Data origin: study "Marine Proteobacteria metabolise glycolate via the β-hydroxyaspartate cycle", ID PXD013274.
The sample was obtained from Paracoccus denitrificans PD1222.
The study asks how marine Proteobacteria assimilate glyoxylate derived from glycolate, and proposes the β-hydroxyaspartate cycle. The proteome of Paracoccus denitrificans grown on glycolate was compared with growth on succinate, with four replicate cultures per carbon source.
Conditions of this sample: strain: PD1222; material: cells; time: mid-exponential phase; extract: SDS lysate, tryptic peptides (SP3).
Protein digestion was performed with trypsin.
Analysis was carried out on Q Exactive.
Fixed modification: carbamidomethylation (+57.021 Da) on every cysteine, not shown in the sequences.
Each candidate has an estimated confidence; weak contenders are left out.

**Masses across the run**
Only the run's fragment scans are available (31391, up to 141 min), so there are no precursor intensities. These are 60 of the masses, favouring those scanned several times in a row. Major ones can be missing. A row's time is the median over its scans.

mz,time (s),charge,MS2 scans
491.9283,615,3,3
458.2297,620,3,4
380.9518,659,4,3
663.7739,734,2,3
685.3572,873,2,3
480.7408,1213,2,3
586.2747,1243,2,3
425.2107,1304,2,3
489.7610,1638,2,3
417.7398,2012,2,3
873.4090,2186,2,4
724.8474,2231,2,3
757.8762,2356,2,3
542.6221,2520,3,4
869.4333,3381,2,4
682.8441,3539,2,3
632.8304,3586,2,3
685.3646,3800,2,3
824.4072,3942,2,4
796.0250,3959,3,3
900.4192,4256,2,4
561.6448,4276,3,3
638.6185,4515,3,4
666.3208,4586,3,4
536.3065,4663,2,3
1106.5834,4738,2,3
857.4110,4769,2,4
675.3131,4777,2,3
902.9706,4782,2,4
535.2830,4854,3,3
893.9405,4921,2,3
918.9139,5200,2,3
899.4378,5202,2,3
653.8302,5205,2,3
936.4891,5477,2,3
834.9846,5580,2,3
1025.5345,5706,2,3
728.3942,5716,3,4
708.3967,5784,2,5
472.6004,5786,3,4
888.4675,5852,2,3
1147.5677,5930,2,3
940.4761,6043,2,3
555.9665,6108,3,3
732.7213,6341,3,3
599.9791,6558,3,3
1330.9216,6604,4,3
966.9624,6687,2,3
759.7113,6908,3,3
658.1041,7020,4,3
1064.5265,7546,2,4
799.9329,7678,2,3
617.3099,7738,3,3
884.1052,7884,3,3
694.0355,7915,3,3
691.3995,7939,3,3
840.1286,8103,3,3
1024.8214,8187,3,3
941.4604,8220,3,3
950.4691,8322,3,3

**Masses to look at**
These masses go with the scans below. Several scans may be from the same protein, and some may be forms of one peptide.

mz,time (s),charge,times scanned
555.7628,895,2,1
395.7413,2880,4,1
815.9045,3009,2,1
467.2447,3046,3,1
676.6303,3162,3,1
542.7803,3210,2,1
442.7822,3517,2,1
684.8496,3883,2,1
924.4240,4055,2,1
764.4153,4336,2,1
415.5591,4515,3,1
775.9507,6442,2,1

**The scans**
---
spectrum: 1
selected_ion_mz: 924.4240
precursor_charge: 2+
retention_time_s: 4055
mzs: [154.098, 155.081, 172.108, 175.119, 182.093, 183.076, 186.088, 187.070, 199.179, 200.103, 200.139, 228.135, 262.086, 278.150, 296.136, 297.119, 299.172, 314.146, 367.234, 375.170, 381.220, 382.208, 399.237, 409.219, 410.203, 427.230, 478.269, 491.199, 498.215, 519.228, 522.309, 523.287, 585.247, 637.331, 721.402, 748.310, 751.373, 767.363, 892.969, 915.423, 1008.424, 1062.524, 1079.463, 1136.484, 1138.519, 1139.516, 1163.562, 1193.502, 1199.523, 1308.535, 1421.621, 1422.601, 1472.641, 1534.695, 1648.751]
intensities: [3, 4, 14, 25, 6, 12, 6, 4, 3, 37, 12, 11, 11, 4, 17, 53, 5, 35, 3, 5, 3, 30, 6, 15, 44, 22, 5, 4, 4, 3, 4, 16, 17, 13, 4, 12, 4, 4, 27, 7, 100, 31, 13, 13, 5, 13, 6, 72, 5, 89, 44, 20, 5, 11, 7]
Candidate: QANLLDGGAPYYSCYR
Probability: 99%
From: L-carnitine dehydratase/bile acid-inducible protein F (Pden_4104, A1B9H6)
Peak annotations: 172.108 is a2; 175.119 is y1; 182.093 is b2-H2O; 183.076 is b2-NH3; 186.088 is internal AN; 200.103 is b2; 200.139 is internal NL-CO; 228.135 is internal NL; 296.136 is b3-H2O; 297.119 is b3-NH3; 299.172 is internal ANL; 314.146 is b3; 399.237 is a4; 409.219 is b4-H2O; 410.203 is b4-NH3; 427.230 is b4; 498.215 is y3; 522.309 is b5-H2O; 523.287 is b5-NH3; 585.247 is y4; 637.331 is b6-H2O; 748.310 is y5; 751.373 is b8-H2O; 915.423 is p-H2O^2; 1008.424 is y7; 1079.463 is y8; 1136.484 is y9; 1193.502 is y10; 1308.535 is y11; 1421.621 is y12; 1534.695 is y13; 1648.751 is y14

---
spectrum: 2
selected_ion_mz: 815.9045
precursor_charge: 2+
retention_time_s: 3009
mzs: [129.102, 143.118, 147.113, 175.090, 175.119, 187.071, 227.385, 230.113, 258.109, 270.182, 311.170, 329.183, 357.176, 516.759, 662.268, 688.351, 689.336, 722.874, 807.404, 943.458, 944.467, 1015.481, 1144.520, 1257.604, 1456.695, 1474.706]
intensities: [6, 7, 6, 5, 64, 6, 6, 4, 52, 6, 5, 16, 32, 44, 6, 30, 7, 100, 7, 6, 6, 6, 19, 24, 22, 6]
Candidate: ADAVIEGMRPGVMER
Probability: 90%
From: L-carnitine dehydratase/bile acid-inducible protein F (Pden_4104, A1B9H6)
Peak annotations: 175.119 is y1; 187.071 is b2; 230.113 is a3; 258.109 is b3; 329.183 is a4; 357.176 is b4; 516.759 is y9^2; 688.351 is y6; 722.874 is y13^2; 807.404 is p-NH3^2; 943.458 is b9; 944.467 is b9 13C; 1015.481 is y9-NH3; 1144.520 is y10-NH3; 1257.604 is y11-NH3; 1456.695 is b14

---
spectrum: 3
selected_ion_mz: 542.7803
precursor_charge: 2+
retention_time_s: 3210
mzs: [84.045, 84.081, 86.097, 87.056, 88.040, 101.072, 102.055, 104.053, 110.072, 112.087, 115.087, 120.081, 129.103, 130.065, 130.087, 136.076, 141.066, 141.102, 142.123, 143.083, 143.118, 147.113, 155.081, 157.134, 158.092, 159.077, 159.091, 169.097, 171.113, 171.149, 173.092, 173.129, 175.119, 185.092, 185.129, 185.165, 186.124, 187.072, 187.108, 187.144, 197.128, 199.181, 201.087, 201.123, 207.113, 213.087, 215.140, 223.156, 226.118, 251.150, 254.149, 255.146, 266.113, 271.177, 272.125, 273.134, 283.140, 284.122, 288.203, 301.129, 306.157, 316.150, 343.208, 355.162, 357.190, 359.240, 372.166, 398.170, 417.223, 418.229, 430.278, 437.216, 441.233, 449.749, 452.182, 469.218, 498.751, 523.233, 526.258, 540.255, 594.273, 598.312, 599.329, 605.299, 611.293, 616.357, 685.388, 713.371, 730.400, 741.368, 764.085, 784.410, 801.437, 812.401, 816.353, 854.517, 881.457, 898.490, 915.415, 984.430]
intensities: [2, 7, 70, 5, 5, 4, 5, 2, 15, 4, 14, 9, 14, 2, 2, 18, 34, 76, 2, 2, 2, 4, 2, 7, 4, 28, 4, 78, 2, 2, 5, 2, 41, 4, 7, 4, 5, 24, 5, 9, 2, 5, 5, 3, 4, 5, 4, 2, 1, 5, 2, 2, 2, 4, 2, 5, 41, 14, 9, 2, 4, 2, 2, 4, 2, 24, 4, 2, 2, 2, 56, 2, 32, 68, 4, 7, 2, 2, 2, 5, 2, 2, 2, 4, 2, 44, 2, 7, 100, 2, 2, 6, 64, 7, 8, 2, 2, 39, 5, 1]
Candidate: ADPANWAALR
Probability: 99%
From: L-carnitine dehydratase/bile acid-inducible protein F (Pden_4104, A1B9H6)
Peak annotations: 86.097 is imm(L/I); 87.056 is imm(N); 88.040 is imm(D); 112.087 is imm(R-NH3); 115.087 is internal AA-CO; 141.102 is internal PA-CO; 143.083 is internal AA; 157.134 is internal AL-CO; 158.092 is y1-NH3; 159.077 is a2; 159.091 is imm(W); 169.097 is internal PA; 175.119 is y1; 185.092 is internal DP-CO; 185.129 is internal AL; 187.072 is b2; 213.087 is internal DP; 266.113 is b3-H2O; 271.177 is y2-NH3; 273.134 is internal NW-CO; 283.140 is internal PAN; 284.122 is b3; 288.203 is y2; 301.129 is internal NW; 355.162 is b4; 357.190 is y6-NH3^2; 359.240 is y3; 372.166 is internal ANW; 398.170 is internal DPAN; 430.278 is y4; 441.233 is y8-NH3^2; 449.749 is y8^2; 452.182 is b5-NH3; 469.218 is internal PANW; 498.751 is y9-NH3^2; 540.255 is internal PANWA; 599.329 is y5-NH3; 611.293 is internal PANWAA; 616.357 is y5; 713.371 is y6-NH3; 730.400 is y6; 784.410 is y7-NH3; 801.437 is y7; 881.457 is y8-NH3; 898.490 is y8

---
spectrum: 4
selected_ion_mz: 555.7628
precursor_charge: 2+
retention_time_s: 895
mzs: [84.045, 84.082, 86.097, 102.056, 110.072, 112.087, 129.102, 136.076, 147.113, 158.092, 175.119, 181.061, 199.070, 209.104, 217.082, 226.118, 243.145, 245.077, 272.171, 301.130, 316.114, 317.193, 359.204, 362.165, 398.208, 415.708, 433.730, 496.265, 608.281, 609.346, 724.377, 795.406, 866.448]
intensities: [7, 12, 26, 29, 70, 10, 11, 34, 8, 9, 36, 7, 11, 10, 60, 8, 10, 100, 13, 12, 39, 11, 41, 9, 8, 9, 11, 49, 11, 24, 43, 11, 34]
Candidate: DEAADLHSPR
Probability: 99%
From: DUF1178 family protein (Pden_2570, A1B563)
Peak annotations: 84.045 is imm(E-H2O); 86.097 is imm(L/I); 102.056 is imm(E); 110.072 is imm(H); 112.087 is imm(R-NH3); 158.092 is y1-NH3; 175.119 is y1; 217.082 is a2; 245.077 is b2; 272.171 is y2; 316.114 is b3; 359.204 is y3; 398.208 is y7^2; 433.730 is y8^2; 496.265 is y4; 609.346 is y5; 724.377 is y6; 795.406 is y7; 866.448 is y8

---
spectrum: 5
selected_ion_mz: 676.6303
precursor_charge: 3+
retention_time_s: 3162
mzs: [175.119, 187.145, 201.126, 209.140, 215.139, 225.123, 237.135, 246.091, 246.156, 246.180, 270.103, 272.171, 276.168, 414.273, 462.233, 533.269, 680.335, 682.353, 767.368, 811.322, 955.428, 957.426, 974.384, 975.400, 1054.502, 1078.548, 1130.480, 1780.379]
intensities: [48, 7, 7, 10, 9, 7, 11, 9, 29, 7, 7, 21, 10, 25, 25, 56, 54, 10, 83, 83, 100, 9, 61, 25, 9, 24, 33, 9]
Candidate: HVEENSDYVGMSFASEAR
Probability: 99%
From: DUF1178 family protein (Pden_2570, A1B563)
Peak annotations: 175.119 is y1; 209.140 is a2; 237.135 is b2; 246.156 is y2; 462.233 is y4; 533.269 is y5; 680.335 is y6; 767.368 is y7; 811.322 is b7; 955.428 is y9; 974.384 is b8; 1054.502 is y10; 1130.480 is b10

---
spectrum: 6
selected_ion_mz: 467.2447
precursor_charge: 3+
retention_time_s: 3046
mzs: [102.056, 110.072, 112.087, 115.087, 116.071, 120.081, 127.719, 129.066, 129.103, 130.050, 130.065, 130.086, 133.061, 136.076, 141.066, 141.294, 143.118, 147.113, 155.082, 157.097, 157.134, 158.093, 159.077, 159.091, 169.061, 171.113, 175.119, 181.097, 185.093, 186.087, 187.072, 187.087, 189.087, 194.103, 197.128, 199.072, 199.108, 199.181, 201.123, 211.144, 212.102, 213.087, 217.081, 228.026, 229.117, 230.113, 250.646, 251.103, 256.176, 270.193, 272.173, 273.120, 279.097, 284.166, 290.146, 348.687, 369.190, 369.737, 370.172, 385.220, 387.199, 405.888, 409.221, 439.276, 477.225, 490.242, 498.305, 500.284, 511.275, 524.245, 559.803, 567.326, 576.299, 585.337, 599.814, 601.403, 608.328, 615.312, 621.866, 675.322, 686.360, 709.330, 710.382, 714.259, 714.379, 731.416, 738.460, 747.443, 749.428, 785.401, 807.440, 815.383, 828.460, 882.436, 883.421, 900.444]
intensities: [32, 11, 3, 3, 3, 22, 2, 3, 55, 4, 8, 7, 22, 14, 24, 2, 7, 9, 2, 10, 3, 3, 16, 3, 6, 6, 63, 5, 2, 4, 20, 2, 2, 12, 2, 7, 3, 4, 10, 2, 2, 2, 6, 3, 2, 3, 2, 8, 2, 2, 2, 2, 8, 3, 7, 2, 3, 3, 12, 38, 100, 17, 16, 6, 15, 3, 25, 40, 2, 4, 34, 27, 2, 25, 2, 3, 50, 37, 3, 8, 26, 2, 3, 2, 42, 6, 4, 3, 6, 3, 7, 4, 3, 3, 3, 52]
Candidate: RLDLSEADLPDR
Probability: 99%
From: L-carnitine dehydratase/bile acid-inducible protein F (Pden_4104, A1B9H6)
Peak annotations: 102.056 is imm(E); 112.087 is imm(R-NH3); 158.093 is y1-NH3; 159.077 is internal AD-CO; 175.119 is y1; 185.093 is internal PD-CO; 187.072 is internal AD; 189.087 is internal SE-CO; 194.103 is y3^2; 199.072 is internal SE-H2O; 201.123 is internal LS; 211.144 is internal LP; 213.087 is internal PD; 217.081 is internal SE; 229.117 is internal LD; 250.646 is y4^2; 270.193 is b2; 273.120 is y2-NH3; 284.166 is b5-H2O^2; 290.146 is y2; 348.687 is b6-H2O^2; 369.190 is y3-H2O; 370.172 is y3-NH3; 385.220 is b3; 387.199 is y3; 498.305 is b4; 500.284 is y4; 567.326 is b5-H2O; 585.337 is b5; 615.312 is y5; 714.379 is b6; 815.383 is y7; 882.436 is b8-H2O; 883.421 is b8-NH3; 900.444 is b8

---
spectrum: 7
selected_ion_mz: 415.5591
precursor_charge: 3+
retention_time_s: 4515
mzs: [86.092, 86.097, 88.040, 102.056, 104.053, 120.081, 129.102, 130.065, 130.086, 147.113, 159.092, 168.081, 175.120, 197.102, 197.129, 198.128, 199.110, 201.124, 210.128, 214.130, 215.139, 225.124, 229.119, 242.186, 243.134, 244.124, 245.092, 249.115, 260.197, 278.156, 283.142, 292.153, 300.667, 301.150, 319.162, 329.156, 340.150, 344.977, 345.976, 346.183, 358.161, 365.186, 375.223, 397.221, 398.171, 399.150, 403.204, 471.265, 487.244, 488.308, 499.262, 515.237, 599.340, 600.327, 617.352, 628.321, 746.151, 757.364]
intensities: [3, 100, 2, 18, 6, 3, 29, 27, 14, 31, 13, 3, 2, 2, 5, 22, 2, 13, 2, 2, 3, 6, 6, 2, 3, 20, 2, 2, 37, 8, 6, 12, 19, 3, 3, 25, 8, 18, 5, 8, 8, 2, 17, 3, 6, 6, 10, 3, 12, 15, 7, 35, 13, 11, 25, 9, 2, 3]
Candidate: GRDWLELDLK
Probability: 99%
From: L-carnitine dehydratase/bile acid-inducible protein F (Pden_4104, A1B9H6)
Peak annotations: 86.097 is imm(L/I); 88.040 is imm(D); 102.056 is imm(E); 129.102 is y1-H2O; 130.086 is y1-NH3; 147.113 is y1; 159.092 is imm(W); 197.102 is b2-NH3; 201.124 is internal LD-CO; 214.130 is b2; 215.139 is internal LE-CO; 225.124 is internal LE-H2O; 229.119 is internal LD; 242.186 is y2-H2O; 243.134 is internal LE; 249.115 is b4-H2O^2; 260.197 is y2; 300.667 is y5-NH3^2; 329.156 is b3; 340.150 is internal ELD-H2O; 358.161 is internal ELD; 375.223 is y3; 487.244 is a4; 488.308 is y4; 515.237 is b4; 599.340 is y5-H2O; 600.327 is y5-NH3; 617.352 is y5; 628.321 is b5; 757.364 is b6

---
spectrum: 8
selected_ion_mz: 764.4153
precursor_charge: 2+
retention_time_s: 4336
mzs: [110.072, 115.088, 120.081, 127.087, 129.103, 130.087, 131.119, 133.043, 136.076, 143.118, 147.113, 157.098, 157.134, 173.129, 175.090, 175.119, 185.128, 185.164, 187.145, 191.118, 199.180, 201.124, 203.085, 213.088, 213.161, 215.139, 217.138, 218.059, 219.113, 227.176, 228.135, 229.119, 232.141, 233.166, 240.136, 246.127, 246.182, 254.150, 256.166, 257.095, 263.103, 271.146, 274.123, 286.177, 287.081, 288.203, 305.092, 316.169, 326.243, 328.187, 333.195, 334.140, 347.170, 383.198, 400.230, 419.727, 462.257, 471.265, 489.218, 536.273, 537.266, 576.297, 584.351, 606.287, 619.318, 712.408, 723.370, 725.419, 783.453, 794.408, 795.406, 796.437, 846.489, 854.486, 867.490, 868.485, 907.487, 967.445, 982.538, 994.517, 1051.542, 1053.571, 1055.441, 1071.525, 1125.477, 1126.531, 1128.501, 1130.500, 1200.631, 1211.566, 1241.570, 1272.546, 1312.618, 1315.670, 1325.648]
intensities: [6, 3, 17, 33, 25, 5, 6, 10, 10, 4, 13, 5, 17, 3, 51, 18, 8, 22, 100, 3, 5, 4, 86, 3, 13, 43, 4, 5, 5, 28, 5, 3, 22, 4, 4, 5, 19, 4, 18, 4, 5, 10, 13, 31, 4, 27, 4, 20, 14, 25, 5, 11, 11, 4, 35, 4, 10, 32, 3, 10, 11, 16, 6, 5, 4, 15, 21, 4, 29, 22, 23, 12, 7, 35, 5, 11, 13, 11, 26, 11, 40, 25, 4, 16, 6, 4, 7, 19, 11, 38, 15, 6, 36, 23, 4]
Candidate: VLDFAQAAQIAPQR
Probability: 99%
From: DUF3572 family protein (Pden_3983, A1B955)
Peak annotations: 120.081 is imm(F); 175.119 is y1; 185.164 is a2; 213.161 is b2; 328.187 is b3; 334.140 is internal DFA; 347.170 is internal FAQ; 383.198 is y3-NH3; 400.230 is y3; 471.265 is y4; 584.351 is y5; 712.408 is y6; 783.453 is y7; 854.486 is y8; 982.538 is y9; 1053.571 is y10; 1200.631 is y11; 1315.670 is y12

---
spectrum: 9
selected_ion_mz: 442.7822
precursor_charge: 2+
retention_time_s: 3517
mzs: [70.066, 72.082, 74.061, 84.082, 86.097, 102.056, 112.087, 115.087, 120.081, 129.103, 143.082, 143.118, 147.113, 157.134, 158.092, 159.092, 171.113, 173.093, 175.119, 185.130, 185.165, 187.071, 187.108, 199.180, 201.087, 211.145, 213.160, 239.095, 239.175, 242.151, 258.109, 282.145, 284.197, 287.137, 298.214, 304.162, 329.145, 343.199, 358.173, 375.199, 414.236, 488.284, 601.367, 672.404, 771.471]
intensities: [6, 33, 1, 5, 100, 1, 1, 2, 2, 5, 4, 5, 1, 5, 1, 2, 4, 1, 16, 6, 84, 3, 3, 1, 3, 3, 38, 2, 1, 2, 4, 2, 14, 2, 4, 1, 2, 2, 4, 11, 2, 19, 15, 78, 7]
Candidate: LVALLAER
Probability: 99%
From: chorismate mutase (Pden_0691, A1AZV9)
Peak annotations: 72.082 is imm(V); 86.097 is imm(L/I); 102.056 is imm(E); 112.087 is imm(R-NH3); 143.118 is internal VA-CO; 157.134 is internal AL-CO; 158.092 is y1-NH3; 171.113 is internal VA; 173.093 is internal AE-CO; 175.119 is y1; 185.130 is internal AL; 185.165 is a2; 201.087 is internal AE; 213.160 is b2; 284.197 is b3; 287.137 is y2-NH3; 298.214 is internal ALL; 304.162 is y2; 358.173 is y3-NH3; 375.199 is y3; 488.284 is y4; 601.367 is y5; 672.404 is y6; 771.471 is y7

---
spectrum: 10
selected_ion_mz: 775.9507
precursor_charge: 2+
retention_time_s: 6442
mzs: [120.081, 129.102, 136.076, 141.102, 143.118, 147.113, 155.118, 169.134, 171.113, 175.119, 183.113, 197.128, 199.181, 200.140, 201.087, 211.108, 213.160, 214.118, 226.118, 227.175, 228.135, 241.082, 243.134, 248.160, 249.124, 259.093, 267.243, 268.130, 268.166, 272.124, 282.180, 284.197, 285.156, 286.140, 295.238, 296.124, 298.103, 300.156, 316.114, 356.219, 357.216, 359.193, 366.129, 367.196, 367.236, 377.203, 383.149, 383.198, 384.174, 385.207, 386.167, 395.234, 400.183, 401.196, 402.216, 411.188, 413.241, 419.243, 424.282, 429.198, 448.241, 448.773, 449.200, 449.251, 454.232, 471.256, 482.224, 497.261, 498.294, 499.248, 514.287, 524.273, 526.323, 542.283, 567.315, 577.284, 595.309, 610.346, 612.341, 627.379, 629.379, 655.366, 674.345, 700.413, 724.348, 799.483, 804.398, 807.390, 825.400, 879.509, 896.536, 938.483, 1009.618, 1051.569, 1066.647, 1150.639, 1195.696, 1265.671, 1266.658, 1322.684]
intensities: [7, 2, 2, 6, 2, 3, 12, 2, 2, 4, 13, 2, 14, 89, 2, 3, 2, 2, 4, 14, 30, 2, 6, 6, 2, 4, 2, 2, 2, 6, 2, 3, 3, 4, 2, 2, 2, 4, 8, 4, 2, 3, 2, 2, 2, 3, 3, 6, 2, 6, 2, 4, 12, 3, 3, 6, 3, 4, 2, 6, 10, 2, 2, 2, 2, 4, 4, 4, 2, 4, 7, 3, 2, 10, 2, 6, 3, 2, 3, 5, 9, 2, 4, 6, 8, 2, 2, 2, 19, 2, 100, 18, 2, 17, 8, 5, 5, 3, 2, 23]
Candidate: LLEEGIPVAPLPFR
Probability: 99%
From: DUF1178 family protein (Pden_2570, A1B563)
Peak annotations: 120.081 is imm(F); 175.119 is y1; 199.181 is a2; 227.175 is b2; 268.166 is internal GIP; 282.180 is internal APL; 298.103 is internal EEG-H2O; 300.156 is internal EGI; 316.114 is internal EEG; 356.219 is b3; 367.236 is internal GIPV; 402.216 is y3-NH3; 419.243 is y3; 429.198 is internal LEEG; 448.773 is y8^2; 514.287 is a5; 524.273 is b5-H2O; 542.283 is b5; 629.379 is y5; 655.366 is b6; 700.413 is y6; 799.483 is y7; 879.509 is y8-NH3; 896.536 is y8; 1009.618 is y9; 1066.647 is y10; 1195.696 is y11
Apparently also in the isolation window: NIGDVLITFEAETK (2+, m/z 775.41): 147.113 is y1; 228.135 is b2; 248.160 is y2; 285.156 is b3; 377.203 is y3; 400.183 is b4; 448.241 is y4; 499.248 is b5; 577.284 is y5; 724.348 is y6; 825.400 is y7; 938.483 is y8; 1051.569 is y9; 1150.639 is y10; 1265.671 is y11; 1322.684 is y12

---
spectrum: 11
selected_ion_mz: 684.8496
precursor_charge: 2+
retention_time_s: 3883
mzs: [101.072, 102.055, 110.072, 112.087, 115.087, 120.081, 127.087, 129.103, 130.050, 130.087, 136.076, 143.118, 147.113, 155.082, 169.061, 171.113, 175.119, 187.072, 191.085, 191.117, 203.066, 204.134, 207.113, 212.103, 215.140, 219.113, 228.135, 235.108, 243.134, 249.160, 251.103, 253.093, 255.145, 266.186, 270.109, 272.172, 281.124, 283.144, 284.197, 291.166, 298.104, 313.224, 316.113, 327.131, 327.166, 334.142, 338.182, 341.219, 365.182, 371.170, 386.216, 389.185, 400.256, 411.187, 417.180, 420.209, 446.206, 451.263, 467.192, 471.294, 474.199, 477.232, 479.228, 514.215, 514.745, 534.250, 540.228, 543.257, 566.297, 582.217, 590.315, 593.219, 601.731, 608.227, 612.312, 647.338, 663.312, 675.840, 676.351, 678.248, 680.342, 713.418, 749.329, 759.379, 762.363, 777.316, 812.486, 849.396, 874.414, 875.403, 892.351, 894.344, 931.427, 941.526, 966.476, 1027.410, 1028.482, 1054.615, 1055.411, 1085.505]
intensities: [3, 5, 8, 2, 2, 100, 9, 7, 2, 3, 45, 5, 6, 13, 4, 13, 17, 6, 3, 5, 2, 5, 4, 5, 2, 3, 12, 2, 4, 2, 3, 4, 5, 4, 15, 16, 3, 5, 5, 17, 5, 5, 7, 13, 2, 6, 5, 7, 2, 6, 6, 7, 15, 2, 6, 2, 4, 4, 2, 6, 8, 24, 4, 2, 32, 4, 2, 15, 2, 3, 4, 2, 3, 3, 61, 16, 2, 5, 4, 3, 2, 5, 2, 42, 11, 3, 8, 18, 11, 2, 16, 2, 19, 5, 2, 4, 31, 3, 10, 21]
Candidate: LGLGPGDFPENPR
Probability: 99%
From: L-carnitine dehydratase/bile acid-inducible protein F (Pden_4104, A1B9H6)
Peak annotations: 102.055 is imm(E); 112.087 is imm(R-NH3); 120.081 is imm(F); 127.087 is internal GP-CO; 143.118 is a2; 155.082 is internal GP; 171.113 is b2; 175.119 is y1; 212.103 is internal NP; 228.135 is internal GLG; 255.145 is y2-NH3; 266.186 is b3-H2O; 270.109 is internal PGD; 272.172 is y2; 284.197 is b3; 313.224 is a4; 327.131 is internal GPGD; 341.219 is b4; 386.216 is y3; 417.180 is internal PGDF; 514.745 is y9^2; 534.250 is y10-H2O^2; 543.257 is y10^2; 612.312 is y5; 675.840 is p-H2O^2; 759.379 is y6; 874.414 is y7; 931.427 is y8; 1028.482 is y9; 1085.505 is y10

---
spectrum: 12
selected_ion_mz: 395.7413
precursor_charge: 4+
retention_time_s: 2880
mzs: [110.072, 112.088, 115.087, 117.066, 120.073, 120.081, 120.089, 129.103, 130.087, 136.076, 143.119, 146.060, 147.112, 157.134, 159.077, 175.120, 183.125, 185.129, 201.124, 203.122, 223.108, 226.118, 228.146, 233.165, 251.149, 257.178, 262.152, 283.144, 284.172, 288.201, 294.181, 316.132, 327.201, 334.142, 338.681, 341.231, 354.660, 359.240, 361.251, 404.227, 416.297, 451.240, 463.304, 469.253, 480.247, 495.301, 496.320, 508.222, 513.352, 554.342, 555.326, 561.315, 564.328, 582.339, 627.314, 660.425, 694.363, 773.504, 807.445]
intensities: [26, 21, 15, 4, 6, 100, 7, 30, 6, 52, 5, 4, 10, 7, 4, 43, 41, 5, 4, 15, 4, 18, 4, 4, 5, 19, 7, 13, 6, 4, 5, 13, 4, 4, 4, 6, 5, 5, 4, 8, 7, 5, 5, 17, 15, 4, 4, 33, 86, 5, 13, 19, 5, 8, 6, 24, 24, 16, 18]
Candidate: IARPGSPQIFPLKR
Probability: 99%
From: L-carnitine dehydratase/bile acid-inducible protein F (Pden_4104, A1B9H6)
Peak annotations: 112.088 is imm(R-NH3); 120.081 is imm(F); 157.134 is a2; 175.120 is y1; 185.129 is b2; 226.118 is internal PQ; 228.146 is internal AR; 257.178 is y4^2; 341.231 is b3; 404.227 is b8^2; 416.297 is y3; 495.301 is b5; 496.320 is y4-NH3; 513.352 is y4; 554.342 is a6; 564.328 is b6-H2O; 582.339 is b6; 660.425 is y5; 773.504 is y6; 807.445 is b8

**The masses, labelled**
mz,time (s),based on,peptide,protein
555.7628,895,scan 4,DEAADLHSPR,DUF1178 family protein (A1B563)
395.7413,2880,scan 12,IARPGSPQIFPLKR,L-carnitine dehydratase/bile acid-inducible protein F (A1B9H6)
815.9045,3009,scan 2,ADAVIEGMRPGVMER,L-carnitine dehydratase/bile acid-inducible protein F (A1B9H6)
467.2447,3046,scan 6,RLDLSEADLPDR,L-carnitine dehydratase/bile acid-inducible protein F (A1B9H6)
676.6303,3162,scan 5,HVEENSDYVGMSFASEAR,DUF1178 family protein (A1B563)
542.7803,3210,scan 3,ADPANWAALR,L-carnitine dehydratase/bile acid-inducible protein F (A1B9H6)
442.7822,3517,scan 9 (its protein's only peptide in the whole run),LVALLAER,chorismate mutase (A1AZV9) (rests on one peptide)
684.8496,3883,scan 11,LGLGPGDFPENPR,L-carnitine dehydratase/bile acid-inducible protein F (A1B9H6)
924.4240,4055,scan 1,QANLLDGGAPYYSCYR,L-carnitine dehydratase/bile acid-inducible protein F (A1B9H6)
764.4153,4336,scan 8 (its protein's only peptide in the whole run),VLDFAQAAQIAPQR,DUF3572 family protein (A1B955) (rests on one peptide)
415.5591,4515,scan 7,GRDWLELDLK,L-carnitine dehydratase/bile acid-inducible protein F (A1B9H6)
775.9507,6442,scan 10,LLEEGIPVAPLPFR,DUF1178 family protein (A1B563)

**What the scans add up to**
- Scans 1, 2, 3, 6, 7, 11 and 12: 7 peptides of L-carnitine dehydratase/bile acid-inducible protein F (Pden_4104, A1B9H6). These scans cover residues 36-49, 55-64, 79-106, 213-228 and 251-272 of its 353 residues.
- Scans 4, 5 and 10: 3 peptides of DUF1178 family protein (Pden_2570, A1B563). These scans cover residues 57-66, 79-96 and 120-133 of its 139 residues.